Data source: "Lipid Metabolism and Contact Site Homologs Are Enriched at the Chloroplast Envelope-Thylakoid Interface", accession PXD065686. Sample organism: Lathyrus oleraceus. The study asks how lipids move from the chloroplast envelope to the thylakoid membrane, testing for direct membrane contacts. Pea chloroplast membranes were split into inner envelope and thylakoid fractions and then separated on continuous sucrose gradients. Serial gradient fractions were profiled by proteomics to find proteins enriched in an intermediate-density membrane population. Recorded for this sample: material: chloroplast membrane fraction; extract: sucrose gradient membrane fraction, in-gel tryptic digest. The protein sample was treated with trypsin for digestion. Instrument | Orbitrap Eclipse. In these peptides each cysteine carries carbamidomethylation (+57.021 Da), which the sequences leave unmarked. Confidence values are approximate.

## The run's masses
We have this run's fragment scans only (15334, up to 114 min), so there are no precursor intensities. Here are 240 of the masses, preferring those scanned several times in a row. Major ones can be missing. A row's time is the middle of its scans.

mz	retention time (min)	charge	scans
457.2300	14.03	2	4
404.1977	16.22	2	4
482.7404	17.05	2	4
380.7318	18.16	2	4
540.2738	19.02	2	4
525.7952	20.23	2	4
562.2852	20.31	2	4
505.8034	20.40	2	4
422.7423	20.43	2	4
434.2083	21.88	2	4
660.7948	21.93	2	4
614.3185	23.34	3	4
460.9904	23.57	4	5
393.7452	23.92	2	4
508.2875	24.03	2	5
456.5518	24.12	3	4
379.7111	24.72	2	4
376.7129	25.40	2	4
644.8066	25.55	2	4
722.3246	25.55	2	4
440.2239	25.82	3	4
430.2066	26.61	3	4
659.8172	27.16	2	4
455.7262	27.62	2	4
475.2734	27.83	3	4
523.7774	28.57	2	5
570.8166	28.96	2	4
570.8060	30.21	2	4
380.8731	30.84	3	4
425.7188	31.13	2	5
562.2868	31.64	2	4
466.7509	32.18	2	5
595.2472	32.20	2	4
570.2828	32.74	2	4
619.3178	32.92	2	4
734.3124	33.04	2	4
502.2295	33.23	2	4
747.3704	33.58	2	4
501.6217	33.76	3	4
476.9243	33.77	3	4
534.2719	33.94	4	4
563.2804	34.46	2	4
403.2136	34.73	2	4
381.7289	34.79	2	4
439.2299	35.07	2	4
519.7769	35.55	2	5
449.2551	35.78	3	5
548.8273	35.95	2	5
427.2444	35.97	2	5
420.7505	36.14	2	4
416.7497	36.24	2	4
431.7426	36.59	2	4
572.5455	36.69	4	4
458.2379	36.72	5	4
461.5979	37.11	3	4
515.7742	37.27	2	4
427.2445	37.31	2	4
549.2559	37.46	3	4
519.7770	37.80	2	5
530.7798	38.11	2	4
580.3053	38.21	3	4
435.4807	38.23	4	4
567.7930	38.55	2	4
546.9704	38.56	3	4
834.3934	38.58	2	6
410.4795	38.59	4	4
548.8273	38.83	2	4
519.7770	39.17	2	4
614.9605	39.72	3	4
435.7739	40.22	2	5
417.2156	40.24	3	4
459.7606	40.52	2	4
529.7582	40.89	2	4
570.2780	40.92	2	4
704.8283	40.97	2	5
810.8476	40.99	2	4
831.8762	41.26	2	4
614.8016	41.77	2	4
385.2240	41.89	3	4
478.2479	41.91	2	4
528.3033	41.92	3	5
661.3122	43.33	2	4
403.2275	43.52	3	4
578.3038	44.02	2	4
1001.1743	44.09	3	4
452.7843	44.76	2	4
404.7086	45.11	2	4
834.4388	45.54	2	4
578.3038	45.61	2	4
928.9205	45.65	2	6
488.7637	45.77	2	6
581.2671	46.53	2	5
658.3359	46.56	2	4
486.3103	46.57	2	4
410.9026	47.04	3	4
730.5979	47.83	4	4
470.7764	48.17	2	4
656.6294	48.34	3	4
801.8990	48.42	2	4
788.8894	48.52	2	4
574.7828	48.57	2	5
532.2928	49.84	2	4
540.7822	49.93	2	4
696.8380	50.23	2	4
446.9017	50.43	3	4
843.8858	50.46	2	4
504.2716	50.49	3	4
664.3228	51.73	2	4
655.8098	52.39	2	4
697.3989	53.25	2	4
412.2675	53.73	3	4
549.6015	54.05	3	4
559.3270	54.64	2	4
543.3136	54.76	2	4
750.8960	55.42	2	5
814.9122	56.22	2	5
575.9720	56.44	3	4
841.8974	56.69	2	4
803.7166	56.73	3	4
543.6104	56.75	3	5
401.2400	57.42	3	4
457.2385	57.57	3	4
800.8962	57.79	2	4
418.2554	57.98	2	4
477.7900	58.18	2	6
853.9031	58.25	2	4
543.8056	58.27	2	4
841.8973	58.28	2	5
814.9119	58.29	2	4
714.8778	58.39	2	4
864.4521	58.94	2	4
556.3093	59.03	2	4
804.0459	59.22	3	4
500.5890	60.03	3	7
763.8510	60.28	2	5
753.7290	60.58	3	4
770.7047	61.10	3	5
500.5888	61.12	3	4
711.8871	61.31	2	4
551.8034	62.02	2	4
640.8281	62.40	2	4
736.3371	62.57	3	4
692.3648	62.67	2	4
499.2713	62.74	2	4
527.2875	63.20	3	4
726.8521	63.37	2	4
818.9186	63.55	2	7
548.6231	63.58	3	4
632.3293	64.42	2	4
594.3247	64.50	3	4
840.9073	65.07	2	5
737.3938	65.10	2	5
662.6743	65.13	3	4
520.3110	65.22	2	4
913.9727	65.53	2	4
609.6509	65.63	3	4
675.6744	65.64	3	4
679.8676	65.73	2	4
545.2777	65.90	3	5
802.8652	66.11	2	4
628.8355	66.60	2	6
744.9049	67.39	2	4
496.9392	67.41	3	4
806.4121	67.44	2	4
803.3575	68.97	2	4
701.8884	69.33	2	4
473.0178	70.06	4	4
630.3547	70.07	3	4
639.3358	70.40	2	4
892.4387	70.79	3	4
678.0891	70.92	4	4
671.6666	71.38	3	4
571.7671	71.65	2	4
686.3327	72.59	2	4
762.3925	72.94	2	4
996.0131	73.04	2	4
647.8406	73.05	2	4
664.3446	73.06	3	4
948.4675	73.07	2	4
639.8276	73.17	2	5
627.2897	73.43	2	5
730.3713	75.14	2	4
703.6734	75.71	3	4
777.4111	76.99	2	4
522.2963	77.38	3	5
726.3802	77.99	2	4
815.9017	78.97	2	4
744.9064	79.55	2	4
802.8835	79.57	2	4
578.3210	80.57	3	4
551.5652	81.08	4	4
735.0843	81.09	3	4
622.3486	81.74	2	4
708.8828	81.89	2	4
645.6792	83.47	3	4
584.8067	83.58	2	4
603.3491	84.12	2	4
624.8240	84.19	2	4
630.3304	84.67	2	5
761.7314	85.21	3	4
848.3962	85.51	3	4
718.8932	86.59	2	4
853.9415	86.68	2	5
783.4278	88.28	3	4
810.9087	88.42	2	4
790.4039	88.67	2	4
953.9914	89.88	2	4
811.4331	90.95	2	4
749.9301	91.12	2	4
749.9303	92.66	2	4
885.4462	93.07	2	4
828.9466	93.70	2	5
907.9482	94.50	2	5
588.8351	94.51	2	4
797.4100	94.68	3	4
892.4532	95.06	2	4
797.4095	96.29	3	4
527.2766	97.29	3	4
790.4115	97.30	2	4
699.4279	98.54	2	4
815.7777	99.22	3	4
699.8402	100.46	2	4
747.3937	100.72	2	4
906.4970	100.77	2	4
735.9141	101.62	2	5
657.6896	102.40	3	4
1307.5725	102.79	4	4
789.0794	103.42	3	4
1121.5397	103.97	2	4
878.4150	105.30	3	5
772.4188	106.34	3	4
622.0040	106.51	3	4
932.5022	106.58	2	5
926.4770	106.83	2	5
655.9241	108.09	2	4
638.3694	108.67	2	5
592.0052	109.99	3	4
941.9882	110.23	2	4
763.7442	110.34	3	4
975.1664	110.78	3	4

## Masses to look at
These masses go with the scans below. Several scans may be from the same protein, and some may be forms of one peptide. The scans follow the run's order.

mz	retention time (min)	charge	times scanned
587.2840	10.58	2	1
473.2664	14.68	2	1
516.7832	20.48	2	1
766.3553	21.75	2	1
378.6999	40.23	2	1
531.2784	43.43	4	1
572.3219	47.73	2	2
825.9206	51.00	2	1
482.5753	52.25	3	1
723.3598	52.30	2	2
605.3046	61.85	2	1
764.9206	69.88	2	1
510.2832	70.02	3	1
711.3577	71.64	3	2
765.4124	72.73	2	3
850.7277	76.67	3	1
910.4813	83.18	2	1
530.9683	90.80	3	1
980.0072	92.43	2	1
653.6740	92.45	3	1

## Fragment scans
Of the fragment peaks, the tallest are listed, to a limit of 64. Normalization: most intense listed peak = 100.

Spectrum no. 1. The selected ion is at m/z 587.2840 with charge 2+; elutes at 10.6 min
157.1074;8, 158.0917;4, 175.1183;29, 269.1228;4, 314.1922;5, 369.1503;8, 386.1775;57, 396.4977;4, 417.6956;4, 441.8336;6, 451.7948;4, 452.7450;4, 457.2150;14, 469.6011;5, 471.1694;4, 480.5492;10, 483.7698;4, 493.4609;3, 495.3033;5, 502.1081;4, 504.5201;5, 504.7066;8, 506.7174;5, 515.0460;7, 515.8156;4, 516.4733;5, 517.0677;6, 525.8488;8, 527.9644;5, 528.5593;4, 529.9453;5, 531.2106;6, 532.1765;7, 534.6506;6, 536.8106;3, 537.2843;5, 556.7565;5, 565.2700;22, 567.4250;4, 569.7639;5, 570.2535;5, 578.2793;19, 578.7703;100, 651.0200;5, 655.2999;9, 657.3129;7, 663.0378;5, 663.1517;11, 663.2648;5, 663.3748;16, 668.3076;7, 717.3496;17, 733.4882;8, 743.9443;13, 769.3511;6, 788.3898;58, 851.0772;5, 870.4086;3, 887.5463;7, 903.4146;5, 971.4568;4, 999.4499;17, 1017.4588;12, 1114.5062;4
Fragment annotation:
| m/z | ion |
|---|---|
| 175.1183 | y1 +R |
| 717.3496 | y6 |
| 788.3898 | y7 +A |
| 903.4146 | y8 +D |
| 1017.4588 | y9 +N |
| 386.1775 | b3 +RND |
| 457.2150 | b4 +A |
| 668.3076 | b6 +PN |
| 769.3511 | b7 +T |
| 870.4086 | b8 +T |
| 999.4499 | b9 +E |
| 157.1074 | y1-H2O |
| 158.0917 | y1-NH3 |
| 369.1503 | b3-NH3 |
| 269.1228 | b5-NH3++ |
| 971.4568 | a9 |
| 578.2793 | prec-H2O++ |
| 578.7703 | prec-NH3++ |
Top hit: RNDAPNTTER, secure

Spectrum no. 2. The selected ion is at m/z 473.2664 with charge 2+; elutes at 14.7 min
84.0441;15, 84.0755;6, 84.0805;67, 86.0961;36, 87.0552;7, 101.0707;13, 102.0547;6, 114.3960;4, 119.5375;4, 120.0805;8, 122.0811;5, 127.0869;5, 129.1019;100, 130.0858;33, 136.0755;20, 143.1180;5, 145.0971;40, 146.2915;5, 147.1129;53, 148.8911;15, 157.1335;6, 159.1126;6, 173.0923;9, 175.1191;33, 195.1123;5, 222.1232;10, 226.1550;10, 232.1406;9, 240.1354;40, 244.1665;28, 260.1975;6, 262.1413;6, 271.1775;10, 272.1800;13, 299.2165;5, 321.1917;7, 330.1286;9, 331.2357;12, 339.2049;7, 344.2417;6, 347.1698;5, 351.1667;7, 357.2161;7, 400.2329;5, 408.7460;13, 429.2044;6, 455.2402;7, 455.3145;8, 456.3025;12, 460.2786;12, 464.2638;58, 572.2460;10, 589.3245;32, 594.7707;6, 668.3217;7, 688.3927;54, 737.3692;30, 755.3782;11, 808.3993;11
Fragment annotation:
| m/z | ion |
|---|---|
| 147.1129 | y1 +K |
| 260.1975 | y2 +L |
| 331.2357 | y3 +A |
| 460.2786 | y4 +E |
| 589.3245 | y5 +E |
| 688.3927 | y6 +V |
| 408.7460 | y7++ +K |
| 357.2161 | b3 +EKV |
| 129.1019 | y1-H2O |
| 130.0858 | y1-NH3 |
| 400.2329 | y7-NH3++ |
| 240.1354 | b2-H2O |
| 339.2049 | b3-H2O |
| 668.3217 | b6-H2O |
| 102.0547 | a1 |
| 464.2638 | prec-H2O++ |
| 330.1286 | internal-EEA |
| 84.0441 | Imm-E-H2O |
| 84.0805 | Imm-K-NH3 |
| 86.0961 | Imm-L/I |
Top hit: EKVEEALK, probable

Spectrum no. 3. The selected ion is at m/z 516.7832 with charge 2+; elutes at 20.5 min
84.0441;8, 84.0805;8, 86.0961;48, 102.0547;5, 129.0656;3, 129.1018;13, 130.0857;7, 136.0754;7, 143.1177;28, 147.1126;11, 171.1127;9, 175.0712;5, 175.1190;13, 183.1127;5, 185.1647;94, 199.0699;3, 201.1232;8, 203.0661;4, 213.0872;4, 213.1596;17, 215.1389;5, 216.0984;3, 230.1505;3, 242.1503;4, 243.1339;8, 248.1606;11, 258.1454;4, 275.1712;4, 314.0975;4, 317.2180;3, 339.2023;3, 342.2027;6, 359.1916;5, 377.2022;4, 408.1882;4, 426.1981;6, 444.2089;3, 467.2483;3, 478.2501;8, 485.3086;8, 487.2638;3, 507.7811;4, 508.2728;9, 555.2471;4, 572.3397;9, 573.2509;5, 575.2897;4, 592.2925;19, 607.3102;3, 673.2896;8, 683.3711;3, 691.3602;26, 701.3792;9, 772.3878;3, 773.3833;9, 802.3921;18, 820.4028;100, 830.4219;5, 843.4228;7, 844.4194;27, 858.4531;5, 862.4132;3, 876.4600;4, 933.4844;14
Fragment annotation:
| m/z | ion |
|---|---|
| 147.1126 | y1 +K |
| 248.1606 | y2 +T |
| 377.2022 | y3 +E |
| 478.2501 | y4 +T |
| 592.2925 | y5 +N |
| 691.3602 | y6 +V |
| 820.4028 | y7 +E |
| 933.4844 | y8 +I |
| 467.2483 | y8++ |
| 213.1596 | b2 +VI |
| 342.2027 | b3 +E |
| 129.1018 | y1-H2O |
| 130.0857 | y1-NH3 |
| 230.1505 | y2-H2O |
| 359.1916 | y3-H2O |
| 802.3921 | y7-H2O |
| 185.1647 | a2 |
| 507.7811 | prec-H2O++ |
| 508.2728 | prec-NH3++ |
| 215.1389 | internal-IE-CO |
| 216.0984 | internal-NT |
| 243.1339 | internal-IE |
| 444.2089 | internal-EVNT |
| 84.0441 | Imm-E-H2O |
| 84.0805 | Imm-K-NH3 |
| 86.0961 | Imm-L/I |
| 102.0547 | Imm-E |
Top hit: VIEVNTETK, secure

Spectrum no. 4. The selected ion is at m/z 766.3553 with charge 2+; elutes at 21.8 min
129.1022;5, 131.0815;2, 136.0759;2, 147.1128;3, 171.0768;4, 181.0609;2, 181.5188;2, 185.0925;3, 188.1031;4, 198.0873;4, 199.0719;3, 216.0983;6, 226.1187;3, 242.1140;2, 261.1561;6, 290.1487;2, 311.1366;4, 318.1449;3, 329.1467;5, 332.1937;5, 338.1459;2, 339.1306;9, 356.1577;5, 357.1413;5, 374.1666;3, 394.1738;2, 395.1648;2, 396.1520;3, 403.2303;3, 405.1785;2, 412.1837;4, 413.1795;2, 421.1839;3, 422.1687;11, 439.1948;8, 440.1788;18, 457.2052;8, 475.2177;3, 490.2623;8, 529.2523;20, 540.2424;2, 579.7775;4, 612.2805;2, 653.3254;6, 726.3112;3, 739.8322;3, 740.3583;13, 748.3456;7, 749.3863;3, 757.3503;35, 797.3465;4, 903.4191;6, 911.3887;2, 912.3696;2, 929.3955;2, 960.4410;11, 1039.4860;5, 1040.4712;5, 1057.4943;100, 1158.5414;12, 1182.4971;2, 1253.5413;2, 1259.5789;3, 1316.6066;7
Fragment annotation:
| m/z | ion |
|---|---|
| 147.1128 | y1 +K |
| 261.1561 | y2 +N |
| 332.1937 | y3 +A |
| 403.2303 | y4 +A |
| 490.2623 | y5 +S |
| 653.3254 | y6 +Y |
| 740.3583 | y7 +S |
| 903.4191 | y8 +Y |
| 960.4410 | y9 +G |
| 1057.4943 | y10 +P |
| 529.2523 | y10++ |
| 1158.5414 | y11 +T |
| 579.7775 | y11++ |
| 1259.5789 | y12 +T |
| 1316.6066 | y13 +G |
| 216.0983 | b2 +QS |
| 374.1666 | b4 +GT |
| 475.2177 | b5 +T |
| 129.1022 | y1-H2O |
| 1039.4860 | y10-H2O |
| 1040.4712 | y10-NH3 |
| 198.0873 | b2-H2O |
| 199.0719 | b2-NH3 |
| 356.1577 | b4-H2O |
| 357.1413 | b4-NH3 |
| 457.2052 | b5-H2O |
| 1182.4971 | b12-H2O |
| 1253.5413 | b13-H2O |
| 188.1031 | a2 |
| 757.3503 | prec-H2O++ |
| 318.1449 | internal-PGY |
| 405.1785 | internal-PGYS |
| 136.0759 | Imm-Y |
Top hit: QSGTTPGYSYSAANK, secure

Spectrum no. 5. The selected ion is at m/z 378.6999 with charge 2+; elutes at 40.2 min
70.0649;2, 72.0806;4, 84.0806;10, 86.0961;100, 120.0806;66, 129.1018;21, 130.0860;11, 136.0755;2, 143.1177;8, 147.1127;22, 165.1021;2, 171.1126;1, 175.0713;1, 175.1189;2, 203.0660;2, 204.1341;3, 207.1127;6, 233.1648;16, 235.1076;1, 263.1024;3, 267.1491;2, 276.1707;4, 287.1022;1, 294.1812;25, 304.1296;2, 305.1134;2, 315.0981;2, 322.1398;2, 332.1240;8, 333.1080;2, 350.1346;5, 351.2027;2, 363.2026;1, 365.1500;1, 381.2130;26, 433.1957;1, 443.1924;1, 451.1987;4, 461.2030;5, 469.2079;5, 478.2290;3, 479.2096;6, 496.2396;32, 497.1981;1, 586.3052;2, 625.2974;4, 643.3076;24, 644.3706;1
Fragment annotation: no ion series assigned
Top hit: no reliable match

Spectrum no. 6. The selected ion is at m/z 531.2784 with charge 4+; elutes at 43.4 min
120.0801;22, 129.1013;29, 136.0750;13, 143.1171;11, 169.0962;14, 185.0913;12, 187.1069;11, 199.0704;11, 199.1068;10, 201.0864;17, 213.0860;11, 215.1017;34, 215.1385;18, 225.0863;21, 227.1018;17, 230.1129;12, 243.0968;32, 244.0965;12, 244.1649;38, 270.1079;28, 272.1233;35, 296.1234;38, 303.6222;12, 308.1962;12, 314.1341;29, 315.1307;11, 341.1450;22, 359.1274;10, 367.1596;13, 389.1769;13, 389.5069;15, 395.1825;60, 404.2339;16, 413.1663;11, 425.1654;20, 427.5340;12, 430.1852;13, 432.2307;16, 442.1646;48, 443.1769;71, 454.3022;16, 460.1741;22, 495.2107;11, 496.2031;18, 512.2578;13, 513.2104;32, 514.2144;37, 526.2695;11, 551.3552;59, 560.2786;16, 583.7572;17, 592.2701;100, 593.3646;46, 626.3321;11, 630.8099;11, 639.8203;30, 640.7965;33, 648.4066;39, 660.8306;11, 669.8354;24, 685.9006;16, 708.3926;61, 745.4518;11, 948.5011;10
Fragment annotation:
| m/z | ion |
|---|---|
| 244.1649 | y2 +PK |
| 454.3022 | y4 +PL |
| 551.3552 | y5 +P |
| 648.4066 | y6 +P |
| 685.9006 | y12++ |
| 514.2144 | b9++ |
| 592.2701 | b10++ +R |
| 395.1825 | b10+++ |
| 640.7965 | b11++ +P |
| 427.5340 | b11+++ |
| 129.1013 | y1-H2O |
| 169.0962 | b2-NH3 |
| 303.6222 | b6-H2O++ |
| 583.7572 | b10-NH3++ |
| 308.1962 | internal-PPL |
| 120.0801 | Imm-F |
Top hit: KGM(+15.99)M(+15.99)SGQFQRPPPPPPLPK, secure

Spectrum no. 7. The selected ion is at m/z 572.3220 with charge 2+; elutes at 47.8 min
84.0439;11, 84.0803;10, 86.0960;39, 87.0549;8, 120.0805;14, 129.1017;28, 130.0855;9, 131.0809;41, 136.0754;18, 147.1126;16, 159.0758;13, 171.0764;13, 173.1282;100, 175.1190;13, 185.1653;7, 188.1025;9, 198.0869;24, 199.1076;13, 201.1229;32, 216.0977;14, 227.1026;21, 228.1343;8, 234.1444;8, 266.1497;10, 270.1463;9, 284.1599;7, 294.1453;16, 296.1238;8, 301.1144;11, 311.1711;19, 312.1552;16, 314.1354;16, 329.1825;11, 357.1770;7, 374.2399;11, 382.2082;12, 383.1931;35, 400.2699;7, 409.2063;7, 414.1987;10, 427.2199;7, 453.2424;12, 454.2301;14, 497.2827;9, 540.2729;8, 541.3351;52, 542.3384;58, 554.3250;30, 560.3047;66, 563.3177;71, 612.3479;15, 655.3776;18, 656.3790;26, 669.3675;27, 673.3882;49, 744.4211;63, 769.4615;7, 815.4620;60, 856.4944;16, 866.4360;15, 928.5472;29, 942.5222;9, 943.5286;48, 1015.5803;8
Fragment annotation:
| m/z | ion |
|---|---|
| 147.1126 | y1 +K |
| 374.2399 | y3 +NI |
| 560.3047 | y5 +GE |
| 673.3882 | y6 +I |
| 744.4211 | y7 +A |
| 815.4620 | y8 +A |
| 928.5472 | y9 +I |
| 1015.5803 | y10 +S |
| 216.0977 | b2 +QS |
| 329.1825 | b3 +I |
| 129.1017 | y1-H2O |
| 130.0855 | y1-NH3 |
| 655.3776 | y6-H2O |
| 198.0869 | b2-H2O |
| 311.1711 | b3-H2O |
| 312.1552 | b3-NH3 |
| 382.2082 | b4-H2O |
| 383.1931 | b4-NH3 |
| 453.2424 | b5-H2O |
| 454.2301 | b5-NH3 |
| 866.4360 | b9-H2O |
| 188.1025 | a2 |
| 563.3177 | prec-H2O++ |
| 173.1282 | internal-SI-CO |
| 201.1229 | internal-SI |
| 228.1343 | internal-NI |
| 301.1144 | internal-GEN |
| 357.1770 | internal-ENI |
| 414.1987 | internal-IGEN |
| 84.0439 | Imm-E-H2O |
| 84.0803 | Imm-K-NH3 |
| 86.0960 | Imm-L/I |
| 87.0549 | Imm-N |
Top hit: QSIAAIGENIK, secure

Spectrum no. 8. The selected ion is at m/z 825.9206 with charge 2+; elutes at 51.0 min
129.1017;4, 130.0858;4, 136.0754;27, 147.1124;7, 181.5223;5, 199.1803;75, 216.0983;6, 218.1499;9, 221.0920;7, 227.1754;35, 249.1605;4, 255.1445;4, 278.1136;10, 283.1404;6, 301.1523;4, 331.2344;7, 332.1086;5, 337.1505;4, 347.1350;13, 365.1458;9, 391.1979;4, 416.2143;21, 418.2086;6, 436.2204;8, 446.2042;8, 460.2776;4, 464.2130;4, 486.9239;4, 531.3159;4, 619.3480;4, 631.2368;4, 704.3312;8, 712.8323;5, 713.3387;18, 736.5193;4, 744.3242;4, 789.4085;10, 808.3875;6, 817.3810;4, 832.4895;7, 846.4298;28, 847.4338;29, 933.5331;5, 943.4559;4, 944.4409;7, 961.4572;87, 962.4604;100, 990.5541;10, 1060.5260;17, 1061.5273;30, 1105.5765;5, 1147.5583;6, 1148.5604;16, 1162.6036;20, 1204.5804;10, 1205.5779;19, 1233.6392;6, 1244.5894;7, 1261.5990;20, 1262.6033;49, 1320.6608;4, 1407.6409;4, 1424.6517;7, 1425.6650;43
Fragment annotation: no ion series assigned
Top hit: none found

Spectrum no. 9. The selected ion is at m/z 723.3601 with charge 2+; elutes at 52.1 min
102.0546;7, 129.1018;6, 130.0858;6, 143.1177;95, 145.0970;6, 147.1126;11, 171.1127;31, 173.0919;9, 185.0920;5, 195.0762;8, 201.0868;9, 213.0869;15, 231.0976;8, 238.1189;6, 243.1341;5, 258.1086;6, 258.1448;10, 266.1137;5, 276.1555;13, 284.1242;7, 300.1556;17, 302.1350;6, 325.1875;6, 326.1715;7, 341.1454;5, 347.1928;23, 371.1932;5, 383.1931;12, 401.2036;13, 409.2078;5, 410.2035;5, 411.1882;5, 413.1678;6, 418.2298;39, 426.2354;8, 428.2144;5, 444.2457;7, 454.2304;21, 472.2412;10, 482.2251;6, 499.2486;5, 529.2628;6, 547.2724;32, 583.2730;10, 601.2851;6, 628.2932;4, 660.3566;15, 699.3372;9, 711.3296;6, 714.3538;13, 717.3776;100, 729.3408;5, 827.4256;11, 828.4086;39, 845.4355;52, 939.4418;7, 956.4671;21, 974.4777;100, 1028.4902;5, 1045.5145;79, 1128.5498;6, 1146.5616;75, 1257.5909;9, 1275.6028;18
Fragment annotation:
| m/z | ion |
|---|---|
| 147.1126 | y1 +K |
| 276.1555 | y2 +E |
| 347.1928 | y3 +A |
| 418.2298 | y4 +A |
| 547.2724 | y5 +E |
| 660.3566 | y6 +L |
| 717.3776 | y7 +G |
| 845.4355 | y8 +Q |
| 974.4777 | y9 +E |
| 1045.5145 | y10 +A |
| 1146.5616 | y11 +T |
| 1275.6028 | y12 +E |
| 171.1127 | b2 +GL |
| 300.1556 | b3 +E |
| 401.2036 | b4 +T |
| 472.2412 | b5 +A |
| 601.2851 | b6 +E |
| 729.3408 | b7 +Q |
| 1028.4902 | b10 +GLE |
| 129.1018 | y1-H2O |
| 130.0858 | y1-NH3 |
| 258.1448 | y2-H2O |
| 529.2628 | y5-H2O |
| 827.4256 | y8-H2O |
| 828.4086 | y8-NH3 |
| 956.4671 | y9-H2O |
| 1128.5498 | y11-H2O |
| 1257.5909 | y12-H2O |
| 383.1931 | b4-H2O |
| 454.2304 | b5-H2O |
| 583.2730 | b6-H2O |
| 711.3296 | b7-H2O |
| 143.1177 | a2 |
| 444.2457 | a5 |
| 714.3538 | prec-H2O++ |
| 145.0970 | internal-TA-CO |
| 173.0919 | internal-TA |
| 201.0868 | internal-AE |
| 213.0869 | internal-ET-H2O |
| 231.0976 | internal-ET |
| 243.1341 | internal-LE |
| 258.1086 | internal-EQ |
| 284.1242 | internal-ETA-H2O |
| 302.1350 | internal-ETA |
| 371.1932 | internal-GLEA |
| 428.2144 | internal-EQGL |
| 102.0546 | Imm-E |
Top hit: GLETAEQGLEAAEK, secure

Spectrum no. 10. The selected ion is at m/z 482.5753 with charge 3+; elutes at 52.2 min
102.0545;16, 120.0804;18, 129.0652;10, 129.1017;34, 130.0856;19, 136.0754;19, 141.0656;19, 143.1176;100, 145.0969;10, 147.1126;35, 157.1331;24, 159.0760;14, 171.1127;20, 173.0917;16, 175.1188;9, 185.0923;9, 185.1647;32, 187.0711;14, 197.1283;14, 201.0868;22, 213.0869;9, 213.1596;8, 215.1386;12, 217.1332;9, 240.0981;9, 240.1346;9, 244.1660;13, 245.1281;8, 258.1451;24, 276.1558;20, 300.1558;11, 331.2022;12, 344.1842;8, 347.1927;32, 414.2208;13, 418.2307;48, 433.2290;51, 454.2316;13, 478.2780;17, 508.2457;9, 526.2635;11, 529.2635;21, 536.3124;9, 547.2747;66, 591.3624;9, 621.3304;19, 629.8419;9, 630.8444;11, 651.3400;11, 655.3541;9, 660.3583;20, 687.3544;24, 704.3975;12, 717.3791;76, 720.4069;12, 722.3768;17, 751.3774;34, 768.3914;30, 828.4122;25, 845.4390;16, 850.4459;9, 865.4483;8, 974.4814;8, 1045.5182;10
The same neutral mass as scan 9, in a different charge state and at about the same time. Recurring here: that scan's y3, y4, y5, y6, y7, y8, y9 and y10.
Fragment annotation:
| m/z | ion |
|---|---|
| 147.1126 | y1 +K |
| 276.1558 | y2 +E |
| 347.1927 | y3 +A |
| 418.2307 | y4 +A |
| 547.2747 | y5 +E |
| 660.3583 | y6 +L |
| 717.3791 | y7 +G |
| 845.4390 | y8 +Q |
| 974.4814 | y9 +E |
| 1045.5182 | y10 +A |
| 171.1127 | b2 +GL |
| 300.1558 | b3 +E |
| 129.1017 | y1-H2O |
| 130.0856 | y1-NH3 |
| 258.1451 | y2-H2O |
| 529.2635 | y5-H2O |
| 828.4122 | y8-NH3 |
| 414.2208 | y8-H2O++ |
| 454.2316 | b5-H2O |
| 143.1176 | a2 |
| 145.0969 | internal-TA-CO |
| 173.0917 | internal-TA |
| 201.0868 | internal-AE |
| 344.1842 | internal-LET |
| 102.0545 | Imm-E |
Top hit: GLETAEQGLEAAEK, secure

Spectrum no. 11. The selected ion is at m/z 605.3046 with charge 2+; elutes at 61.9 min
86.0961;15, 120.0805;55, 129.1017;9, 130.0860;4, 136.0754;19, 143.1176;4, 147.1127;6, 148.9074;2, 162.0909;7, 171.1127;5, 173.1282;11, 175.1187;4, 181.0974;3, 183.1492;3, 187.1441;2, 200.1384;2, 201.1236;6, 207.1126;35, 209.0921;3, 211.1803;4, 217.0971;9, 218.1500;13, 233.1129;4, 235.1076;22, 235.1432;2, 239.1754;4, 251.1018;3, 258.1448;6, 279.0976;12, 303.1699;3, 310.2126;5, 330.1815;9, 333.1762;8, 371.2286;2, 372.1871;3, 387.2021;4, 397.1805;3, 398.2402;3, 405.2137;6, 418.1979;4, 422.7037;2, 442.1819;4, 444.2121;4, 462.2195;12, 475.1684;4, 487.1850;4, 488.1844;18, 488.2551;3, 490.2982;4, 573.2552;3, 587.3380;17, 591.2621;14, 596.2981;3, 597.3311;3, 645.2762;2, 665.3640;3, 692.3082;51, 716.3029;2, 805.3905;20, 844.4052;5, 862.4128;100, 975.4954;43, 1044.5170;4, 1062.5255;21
Fragment annotation: no ion series assigned
Top hit: unassigned

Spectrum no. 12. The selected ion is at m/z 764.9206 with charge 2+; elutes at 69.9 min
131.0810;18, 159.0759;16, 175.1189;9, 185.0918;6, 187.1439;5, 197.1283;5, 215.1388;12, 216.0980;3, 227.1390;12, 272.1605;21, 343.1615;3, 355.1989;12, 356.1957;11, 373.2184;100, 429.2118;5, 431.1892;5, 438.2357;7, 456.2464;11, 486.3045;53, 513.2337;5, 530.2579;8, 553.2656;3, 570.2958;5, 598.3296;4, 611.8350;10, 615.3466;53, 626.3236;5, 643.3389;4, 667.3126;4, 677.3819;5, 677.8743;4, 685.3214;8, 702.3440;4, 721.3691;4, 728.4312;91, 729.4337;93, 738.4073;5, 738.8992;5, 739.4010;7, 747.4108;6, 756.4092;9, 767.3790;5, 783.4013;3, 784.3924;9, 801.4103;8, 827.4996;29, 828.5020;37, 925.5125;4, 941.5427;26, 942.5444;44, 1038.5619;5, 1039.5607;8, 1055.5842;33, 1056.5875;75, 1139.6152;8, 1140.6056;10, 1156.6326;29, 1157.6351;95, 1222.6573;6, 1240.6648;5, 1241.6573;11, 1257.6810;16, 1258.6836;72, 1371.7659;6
Fragment annotation:
| m/z | ion |
|---|---|
| 175.1189 | y1 +R |
| 373.2184 | y3 +PT |
| 486.3045 | y4 +L |
| 615.3466 | y5 +E |
| 728.4312 | y6 +I |
| 827.4996 | y7 +V |
| 941.5427 | y8 +N |
| 1055.5842 | y9 +N |
| 1257.6810 | y11 +TT |
| 159.0759 | b2 +SA |
| 272.1605 | b3 +L |
| 702.3440 | b7 |
| 801.4103 | b8 +V |
| 1156.6326 | b11 +IEL |
| 356.1957 | y3-NH3 |
| 1038.5619 | y9-NH3 |
| 1240.6648 | y11-NH3 |
| 355.1989 | b4-H2O |
| 456.2464 | b5-H2O |
| 685.3214 | b7-NH3 |
| 783.4013 | b8-H2O |
| 131.0810 | a2 |
| 756.4092 | prec-NH3++ |
| 187.1439 | internal-LT-CO |
| 197.1283 | internal-LT-H2O |
| 215.1388 | internal-LT |
| 216.0980 | internal-TN |
| 429.2118 | internal-TNNV |
| 431.1892 | internal-TTNN |
Top hit: SALTTNNVIELPTR, secure

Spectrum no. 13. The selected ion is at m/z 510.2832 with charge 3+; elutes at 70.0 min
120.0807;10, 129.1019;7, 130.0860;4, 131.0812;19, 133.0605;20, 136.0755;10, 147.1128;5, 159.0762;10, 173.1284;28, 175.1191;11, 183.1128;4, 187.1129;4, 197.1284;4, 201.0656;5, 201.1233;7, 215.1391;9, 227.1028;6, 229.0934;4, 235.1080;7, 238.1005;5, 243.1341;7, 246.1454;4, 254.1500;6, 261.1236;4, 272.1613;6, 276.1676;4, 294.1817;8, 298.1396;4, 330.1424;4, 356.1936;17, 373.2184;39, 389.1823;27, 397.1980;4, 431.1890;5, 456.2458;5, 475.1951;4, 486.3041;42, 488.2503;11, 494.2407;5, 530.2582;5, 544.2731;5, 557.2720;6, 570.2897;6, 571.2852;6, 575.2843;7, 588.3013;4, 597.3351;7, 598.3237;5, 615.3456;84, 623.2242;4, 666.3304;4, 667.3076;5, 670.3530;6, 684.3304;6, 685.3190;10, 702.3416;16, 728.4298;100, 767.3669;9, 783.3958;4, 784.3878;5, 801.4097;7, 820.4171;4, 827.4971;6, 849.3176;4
Same neutral mass as scan 12, at another charge and at about the same time. Recurring here: scan 12's b7, b8, y1, y3, y4, y5, y6 and y7.
Fragment annotation:
| m/z | ion |
|---|---|
| 175.1191 | y1 +R |
| 276.1676 | y2 +T |
| 373.2184 | y3 +P |
| 187.1129 | y3++ |
| 486.3041 | y4 +L |
| 615.3456 | y5 +E |
| 728.4298 | y6 +I |
| 827.4971 | y7 +V |
| 159.0762 | b2 +SA |
| 272.1613 | b3 +L |
| 588.3013 | b6 +TTN |
| 702.3416 | b7 +N |
| 801.4097 | b8 +V |
| 356.1936 | y3-NH3 |
| 597.3351 | y5-H2O |
| 598.3237 | y5-NH3 |
| 254.1500 | b3-H2O |
| 456.2458 | b5-H2O |
| 570.2897 | b6-H2O |
| 684.3304 | b7-H2O |
| 685.3190 | b7-NH3 |
| 783.3958 | b8-H2O |
| 784.3878 | b8-NH3 |
| 131.0812 | a2 |
| 197.1284 | internal-LT-H2O |
| 215.1391 | internal-LT |
| 229.0934 | internal-NN |
| 243.1341 | internal-IE |
| 330.1424 | internal-TNN |
| 431.1890 | internal-TTNN |
Top hit: SALTTNNVIELPTR, secure

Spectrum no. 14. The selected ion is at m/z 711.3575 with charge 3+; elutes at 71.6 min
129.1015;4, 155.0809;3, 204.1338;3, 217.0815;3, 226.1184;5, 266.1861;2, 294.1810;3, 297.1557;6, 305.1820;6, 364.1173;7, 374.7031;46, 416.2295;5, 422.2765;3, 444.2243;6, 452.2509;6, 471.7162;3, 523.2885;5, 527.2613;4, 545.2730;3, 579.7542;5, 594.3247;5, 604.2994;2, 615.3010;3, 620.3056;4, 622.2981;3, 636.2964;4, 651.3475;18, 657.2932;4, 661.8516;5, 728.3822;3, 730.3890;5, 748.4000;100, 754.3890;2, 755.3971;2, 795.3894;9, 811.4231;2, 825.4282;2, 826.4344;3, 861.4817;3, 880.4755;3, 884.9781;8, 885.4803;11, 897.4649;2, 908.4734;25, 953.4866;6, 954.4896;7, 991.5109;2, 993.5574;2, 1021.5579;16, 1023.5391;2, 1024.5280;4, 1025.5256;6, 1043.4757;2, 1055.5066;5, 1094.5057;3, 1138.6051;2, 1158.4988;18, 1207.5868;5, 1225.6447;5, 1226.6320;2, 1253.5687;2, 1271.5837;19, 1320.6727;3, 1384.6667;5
Fragment annotation:
| m/z | ion |
|---|---|
| 204.1338 | y2 +GK |
| 305.1820 | y3 +T |
| 452.2509 | y4 +F |
| 523.2885 | y5 +A |
| 594.3247 | y6 +A |
| 651.3475 | y7 +G |
| 748.4000 | y8 +P |
| 374.7031 | y8++ |
| 861.4817 | y9 +I |
| 884.9781 | y17++ |
| 217.0815 | b2 +SE |
| 364.1173 | b3 +M(+15.99) |
| 657.2932 | b6 +PPV |
| 1043.4757 | b9 +KEE |
| 1158.4988 | b10 +D |
| 579.7542 | b10++ |
| 1271.5837 | b11 +L |
| 636.2964 | b11++ |
| 1384.6667 | b12 +I |
| 129.1015 | y1-H2O |
| 730.3890 | y8-H2O |
| 1094.5057 | b10-CH4SO |
| 1207.5868 | b11-CH4SO |
| 1253.5687 | b11-H2O |
| 1320.6727 | b12-CH4SO |
| 155.0809 | internal-PG |
| 226.1184 | internal-PGA |
| 294.1810 | internal-PPV |
| 297.1557 | internal-PGAA |
| 422.2765 | internal-PPVK |
| 444.2243 | internal-PGAAF |
| 545.2730 | internal-PGAAFT |
| 885.4803 | y17++ 13C |
Top hit: SEM(+15.99)PPVKEEDLIPGAAFTGK, secure

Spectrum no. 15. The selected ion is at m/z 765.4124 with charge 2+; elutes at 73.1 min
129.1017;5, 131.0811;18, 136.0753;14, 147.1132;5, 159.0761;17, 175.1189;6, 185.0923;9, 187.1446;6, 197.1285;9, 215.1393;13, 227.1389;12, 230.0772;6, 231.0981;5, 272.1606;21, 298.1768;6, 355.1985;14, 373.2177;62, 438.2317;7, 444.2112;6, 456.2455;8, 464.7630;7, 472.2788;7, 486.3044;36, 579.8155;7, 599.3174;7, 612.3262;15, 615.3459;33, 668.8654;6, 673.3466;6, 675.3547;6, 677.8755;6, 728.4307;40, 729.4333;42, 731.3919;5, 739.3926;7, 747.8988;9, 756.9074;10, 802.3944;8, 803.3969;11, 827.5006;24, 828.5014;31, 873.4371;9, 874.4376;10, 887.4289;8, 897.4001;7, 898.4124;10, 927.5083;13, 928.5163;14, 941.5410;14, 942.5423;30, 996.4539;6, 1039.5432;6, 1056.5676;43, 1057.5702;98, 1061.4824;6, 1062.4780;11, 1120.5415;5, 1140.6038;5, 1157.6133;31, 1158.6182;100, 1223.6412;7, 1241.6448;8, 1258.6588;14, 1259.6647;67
Compared with scan 13, this peptide measures about 0.98 Da heavier. Shared peaks include that scan's b2, b3, y1, y3, y4, y5, y6 and y7. Shifted by that mass: scan 13's b8 to 802.3944.
Fragment annotation:
| m/z | ion |
|---|---|
| 175.1189 | y1 +R |
| 373.2177 | y3 +PT |
| 486.3044 | y4 +L |
| 615.3459 | y5 +E |
| 728.4307 | y6 +I |
| 827.5006 | y7 +V |
| 941.5410 | y8 +N |
| 1056.5676 | y9 +N(+0.98) |
| 1258.6588 | y11 +TT |
| 159.0761 | b2 +SA |
| 272.1606 | b3 +L |
| 802.3944 | b8 |
| 1157.6133 | b11 +IEL |
| 1039.5432 | y9-NH3 |
| 1241.6448 | y11-NH3 |
| 355.1985 | b4-H2O |
| 456.2455 | b5-H2O |
| 131.0811 | a2 |
Top hit: SALTTN(+0.98)NVIELPTR, favoured; or SALTTNN(+0.98)VIELPTR, outside chance

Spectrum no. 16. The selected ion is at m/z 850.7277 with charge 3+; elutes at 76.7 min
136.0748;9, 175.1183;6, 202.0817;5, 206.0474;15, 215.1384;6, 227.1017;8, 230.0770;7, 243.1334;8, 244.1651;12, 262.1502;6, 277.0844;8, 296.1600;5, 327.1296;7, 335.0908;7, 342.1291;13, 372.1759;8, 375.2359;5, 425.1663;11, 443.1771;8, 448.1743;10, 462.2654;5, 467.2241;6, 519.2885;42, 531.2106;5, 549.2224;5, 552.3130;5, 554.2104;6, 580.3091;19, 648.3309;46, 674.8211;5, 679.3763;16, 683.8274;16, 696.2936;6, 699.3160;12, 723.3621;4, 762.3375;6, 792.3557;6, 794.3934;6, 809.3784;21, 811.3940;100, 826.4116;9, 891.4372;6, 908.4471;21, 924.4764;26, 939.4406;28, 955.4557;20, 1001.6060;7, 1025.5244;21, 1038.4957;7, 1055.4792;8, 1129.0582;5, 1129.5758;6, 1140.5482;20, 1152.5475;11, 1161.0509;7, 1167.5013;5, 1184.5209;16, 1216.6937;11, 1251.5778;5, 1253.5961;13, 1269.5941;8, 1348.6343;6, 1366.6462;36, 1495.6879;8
Fragment annotation:
| m/z | ion |
|---|---|
| 175.1183 | y1 +R |
| 262.1502 | y2 +S |
| 375.2359 | y3 +I |
| 462.2654 | y4 +S |
| 519.2885 | y5 +G |
| 648.3309 | y6 +E |
| 811.3940 | y7 +Y |
| 924.4764 | y8 +L |
| 1025.5244 | y9 +T |
| 1140.5482 | y10 +D |
| 1269.5941 | y11 +E |
| 1366.6462 | y12 +P |
| 683.8274 | y12++ |
| 1495.6879 | y13 +E |
| 1161.0509 | y21++ |
| 230.0770 | b2 +ND |
| 327.1296 | b3 +P |
| 696.2936 | b7 |
| 809.3784 | b8 +I |
| 908.4471 | b9 +V |
| 1055.4792 | b10 +M(+15.99) |
| 1184.5209 | b11 +E |
| 1251.5778 | y11-H2O |
| 1348.6343 | y12-H2O |
| 674.8211 | y12-H2O++ |
| 1129.0582 | y21-CH4SO++ |
| 1152.5475 | y21-NH3++ |
| 792.3557 | b8-NH3 |
| 1167.5013 | b11-NH3 |
| 202.0817 | a2 |
| 215.1384 | internal-TL |
| 227.1017 | internal-EP |
| 277.0844 | internal-M(+15.99)E |
| 296.1600 | internal-PPT |
| 342.1291 | internal-PED |
| 443.1771 | internal-PEDT |
| 467.2241 | internal-PPTGN |
| 580.3091 | internal-PPTGNI |
| 136.0748 | Imm-Y |
Top hit: NDPPTGNIVM(+15.99)EPEDTLYEGSISR, secure

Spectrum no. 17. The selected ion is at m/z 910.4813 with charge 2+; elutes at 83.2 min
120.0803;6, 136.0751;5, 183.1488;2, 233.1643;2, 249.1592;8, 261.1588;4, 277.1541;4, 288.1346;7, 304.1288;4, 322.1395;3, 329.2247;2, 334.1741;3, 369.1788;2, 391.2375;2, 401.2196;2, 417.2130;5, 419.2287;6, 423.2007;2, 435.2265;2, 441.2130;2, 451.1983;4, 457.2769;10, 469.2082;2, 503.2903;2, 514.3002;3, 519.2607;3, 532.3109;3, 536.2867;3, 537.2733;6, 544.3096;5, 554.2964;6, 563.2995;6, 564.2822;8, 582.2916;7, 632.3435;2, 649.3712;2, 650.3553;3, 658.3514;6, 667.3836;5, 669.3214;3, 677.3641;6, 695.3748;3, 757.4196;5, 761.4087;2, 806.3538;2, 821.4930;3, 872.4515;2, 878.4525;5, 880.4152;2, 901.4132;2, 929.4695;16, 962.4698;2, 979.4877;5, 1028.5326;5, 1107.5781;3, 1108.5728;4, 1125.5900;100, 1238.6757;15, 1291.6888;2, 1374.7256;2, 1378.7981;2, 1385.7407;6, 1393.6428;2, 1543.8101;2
Fragment annotation:
| m/z | ion |
|---|---|
| 457.2769 | y4 |
| 544.3096 | y5 +S |
| 658.3514 | y6 +N |
| 757.4196 | y7 +V |
| 872.4515 | y8 +D |
| 929.4695 | y9 +G |
| 1028.5326 | y10 +V |
| 1125.5900 | y11 +P |
| 563.2995 | y11++ |
| 1238.6757 | y12 +L |
| 1385.7407 | y13 +F |
| 1543.8101 | y15 +GT |
| 277.1541 | b2 +LY |
| 334.1741 | b3 +G |
| 435.2265 | b4 +T |
| 582.2916 | b5 +F |
| 695.3748 | b6 +L |
| 1107.5781 | y11-H2O |
| 1108.5728 | y11-NH3 |
| 554.2964 | y11-H2O++ |
| 417.2130 | b4-H2O |
| 564.2822 | b5-H2O |
| 677.3641 | b6-H2O |
| 249.1592 | a2 |
| 667.3836 | a6 |
| 233.1643 | internal-FL-CO |
| 261.1588 | internal-FL |
| 304.1288 | internal-YGT-H2O |
| 322.1395 | internal-YGT |
| 369.1788 | internal-PVGD |
| 419.2287 | internal-GTFL |
| 469.2082 | internal-YGTF |
| 120.0803 | Imm-F |
| 136.0751 | Imm-Y |
Top hit: LYGTFLPVGDVNSPNVK, secure

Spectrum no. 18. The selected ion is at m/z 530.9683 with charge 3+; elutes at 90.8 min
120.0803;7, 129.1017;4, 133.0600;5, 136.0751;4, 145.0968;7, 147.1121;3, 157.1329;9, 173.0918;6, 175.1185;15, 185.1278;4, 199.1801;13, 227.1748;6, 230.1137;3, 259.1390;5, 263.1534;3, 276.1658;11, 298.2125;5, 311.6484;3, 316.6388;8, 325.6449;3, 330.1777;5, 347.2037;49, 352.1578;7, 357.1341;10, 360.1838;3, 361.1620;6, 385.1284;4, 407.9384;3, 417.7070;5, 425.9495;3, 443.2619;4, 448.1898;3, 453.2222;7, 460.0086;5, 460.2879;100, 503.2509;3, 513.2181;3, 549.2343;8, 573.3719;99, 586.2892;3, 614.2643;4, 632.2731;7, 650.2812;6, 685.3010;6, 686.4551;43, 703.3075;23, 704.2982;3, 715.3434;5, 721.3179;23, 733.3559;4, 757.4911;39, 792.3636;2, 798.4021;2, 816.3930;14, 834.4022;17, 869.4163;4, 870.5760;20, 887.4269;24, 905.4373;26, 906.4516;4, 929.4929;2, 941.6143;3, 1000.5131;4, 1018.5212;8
Fragment annotation:
| m/z | ion |
|---|---|
| 175.1185 | y1 +R |
| 276.1658 | y2 +T |
| 347.2037 | y3 +A |
| 460.2879 | y4 +L |
| 573.3719 | y5 +L |
| 686.4551 | y6 +I |
| 757.4911 | y7 +A |
| 870.5760 | y8 +L |
| 941.6143 | y9 +A |
| 173.0918 | b2 +TA |
| 549.2343 | b5 +TQM(+15.99) |
| 650.2812 | b6 +T |
| 721.3179 | b7 +A |
| 834.4022 | b8 +L |
| 905.4373 | b9 +A |
| 1018.5212 | b10 +I |
| 259.1390 | y2-NH3 |
| 330.1777 | y3-NH3 |
| 443.2619 | y4-NH3 |
| 632.2731 | b6-H2O |
| 703.3075 | b7-H2O |
| 704.2982 | b7-NH3 |
| 816.3930 | b8-H2O |
| 887.4269 | b9-H2O |
| 1000.5131 | b10-H2O |
| 145.0968 | a2 |
| 157.1329 | internal-AL-CO |
| 185.1278 | internal-AL |
| 199.1801 | internal-IL-CO |
| 227.1748 | internal-IL |
| 230.1137 | internal-TQ |
| 298.2125 | internal-LAI |
Top hit: TATQM(+15.99)TALAILLATR, secure

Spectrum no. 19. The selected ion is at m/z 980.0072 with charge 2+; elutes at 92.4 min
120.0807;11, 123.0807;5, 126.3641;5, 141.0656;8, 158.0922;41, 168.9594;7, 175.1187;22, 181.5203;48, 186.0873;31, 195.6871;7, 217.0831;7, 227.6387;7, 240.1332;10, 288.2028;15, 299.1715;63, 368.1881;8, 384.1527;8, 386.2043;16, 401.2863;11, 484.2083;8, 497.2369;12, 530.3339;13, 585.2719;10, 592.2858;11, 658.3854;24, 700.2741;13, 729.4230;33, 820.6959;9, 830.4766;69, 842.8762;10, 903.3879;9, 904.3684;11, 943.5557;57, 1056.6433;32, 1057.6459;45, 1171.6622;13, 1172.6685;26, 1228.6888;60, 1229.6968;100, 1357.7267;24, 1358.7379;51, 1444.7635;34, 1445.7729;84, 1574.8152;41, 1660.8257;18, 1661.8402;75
Fragment annotation:
| m/z | ion |
|---|---|
| 175.1187 | y1 +R |
| 288.2028 | y2 +L |
| 401.2863 | y3 +L |
| 530.3339 | y4 +E |
| 658.3854 | y5 +Q |
| 729.4230 | y6 +A |
| 830.4766 | y7 +T |
| 943.5557 | y8 +I |
| 1056.6433 | y9 +I |
| 1171.6622 | y10 +D |
| 1228.6888 | y11 +G |
| 1357.7267 | y12 +E |
| 1444.7635 | y13 +S |
| 1660.8257 | y15 +SE |
| 186.0873 | b2 +NA |
| 299.1715 | b3 +L |
| 386.2043 | b4 +S |
| 368.1881 | b4-H2O |
| 497.2369 | b5-H2O |
| 158.0922 | a2 |
| 217.0831 | internal-SE |
Top hit: NALSESEGDIITAQELLR, secure

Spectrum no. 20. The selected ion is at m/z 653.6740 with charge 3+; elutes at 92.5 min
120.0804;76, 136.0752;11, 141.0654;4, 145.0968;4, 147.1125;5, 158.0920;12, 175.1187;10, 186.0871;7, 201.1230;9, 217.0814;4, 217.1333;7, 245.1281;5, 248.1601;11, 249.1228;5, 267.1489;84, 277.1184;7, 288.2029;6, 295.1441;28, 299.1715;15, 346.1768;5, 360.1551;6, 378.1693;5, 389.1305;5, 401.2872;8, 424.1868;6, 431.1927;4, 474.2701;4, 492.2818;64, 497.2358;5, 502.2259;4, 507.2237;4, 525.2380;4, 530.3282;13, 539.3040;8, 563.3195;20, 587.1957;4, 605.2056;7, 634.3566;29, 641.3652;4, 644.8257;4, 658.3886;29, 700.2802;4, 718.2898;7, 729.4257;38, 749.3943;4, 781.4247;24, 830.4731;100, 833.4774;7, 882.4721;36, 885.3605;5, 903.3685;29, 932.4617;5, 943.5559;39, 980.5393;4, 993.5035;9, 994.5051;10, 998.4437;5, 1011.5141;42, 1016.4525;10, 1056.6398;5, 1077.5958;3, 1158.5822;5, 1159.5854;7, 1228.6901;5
The same neutral mass as scan 19, in a different charge state and at about the same time. The peaks in common include that scan's y3, y4, y5, y6, y7, y8, y9 and y11.
Fragment annotation:
| m/z | ion |
|---|---|
| 175.1187 | y1 +R |
| 288.2029 | y2 +L |
| 401.2872 | y3 +L |
| 530.3282 | y4 +E |
| 658.3886 | y5 +Q |
| 729.4257 | y6 +A |
| 830.4731 | y7 +T |
| 943.5559 | y8 +I |
| 1056.6398 | y9 +I |
| 1228.6901 | y11 +GD |
| 186.0871 | b2 +NA |
| 299.1715 | b3 +L |
| 903.3685 | b9 |
| 1016.4525 | b10 +I |
| 641.3652 | y5-NH3 |
| 497.2358 | b5-H2O |
| 885.3605 | b9-H2O |
| 998.4437 | b10-H2O |
| 158.0920 | a2 |
| 389.1305 | internal-SEGD |
Top hit: NALSESEGDIITAQELLR, secure
Probably co-isolated: FFETFAAPFTK/2 at m/z 653.33, with y1 147.1125, y2 248.1601, b2 295.1441, b3 424.1868, y4 492.2818, b4 525.2380, y5 563.3195, y6 634.3566, y7 781.4247, y8 882.4721, y9 1011.5141, y10 1158.5822

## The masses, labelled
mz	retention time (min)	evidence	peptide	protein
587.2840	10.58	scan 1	RNDAPNTTER	EFTS
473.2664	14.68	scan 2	EKVEEALK	-
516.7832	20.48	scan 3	VIEVNTETK	EFTS
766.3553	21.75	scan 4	QSGTTPGYSYSAANK	Cytochrome c domain-containing protein (A0A9D4XZX4)
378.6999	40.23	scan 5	no label	-
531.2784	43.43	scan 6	KGM(+15.99)M(+15.99)SGQFQRPPPPPPLPK	Protein hhl1 (A0A9D4WT78)
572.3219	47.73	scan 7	QSIAAIGENIK	EFTS
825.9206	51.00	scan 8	no label	-
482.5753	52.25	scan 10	GLETAEQGLEAAEK	Synechocystis YCF37 (A0A9D5BD31)
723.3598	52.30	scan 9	GLETAEQGLEAAEK	Synechocystis YCF37 (A0A9D5BD31)
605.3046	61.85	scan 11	no label	-
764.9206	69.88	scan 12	SALTTNNVIELPTR	Protein hhl1 (A0A9D4WT78)
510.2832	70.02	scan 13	SALTTNNVIELPTR	Protein hhl1 (A0A9D4WT78)
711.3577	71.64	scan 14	SEM(+15.99)PPVKEEDLIPGAAFTGK	EFTS
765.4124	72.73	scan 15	SALTTN(+0.98)NVIELPTR (site uncertain)	Protein hhl1 (A0A9D4WT78)
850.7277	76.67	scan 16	NDPPTGNIVM(+15.99)EPEDTLYEGSISR	NAD(P)-binding domain-containing protein (A0A9D4X7J3)
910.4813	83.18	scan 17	LYGTFLPVGDVNSPNVK	Copper chaperone (A0A9D4VTZ0)
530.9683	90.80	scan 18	TATQM(+15.99)TALAILLATR	Phosphoenolpyruvate carboxylase 4 (A0A9D5BLR0)
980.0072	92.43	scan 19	NALSESEGDIITAQELLR	EFTS
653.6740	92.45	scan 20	NALSESEGDIITAQELLR	EFTS

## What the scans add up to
- Scans 1, 3, 7, 14, 19 and 20: 5 peptides of Elongation factor Ts, mitochondrial (EFTS, A0A9D4YQ80). These scans cover residues 132-151, 199-207, 222-231, 620-637 and 1013-1023 of its 1044 residues.
- Scans 6, 12, 13 and 15: 2 peptides of Protein hhl1 (KIW84_052824, A0A9D4WT78). These scans cover residues 56-74 and 173-186 of its 237 residues.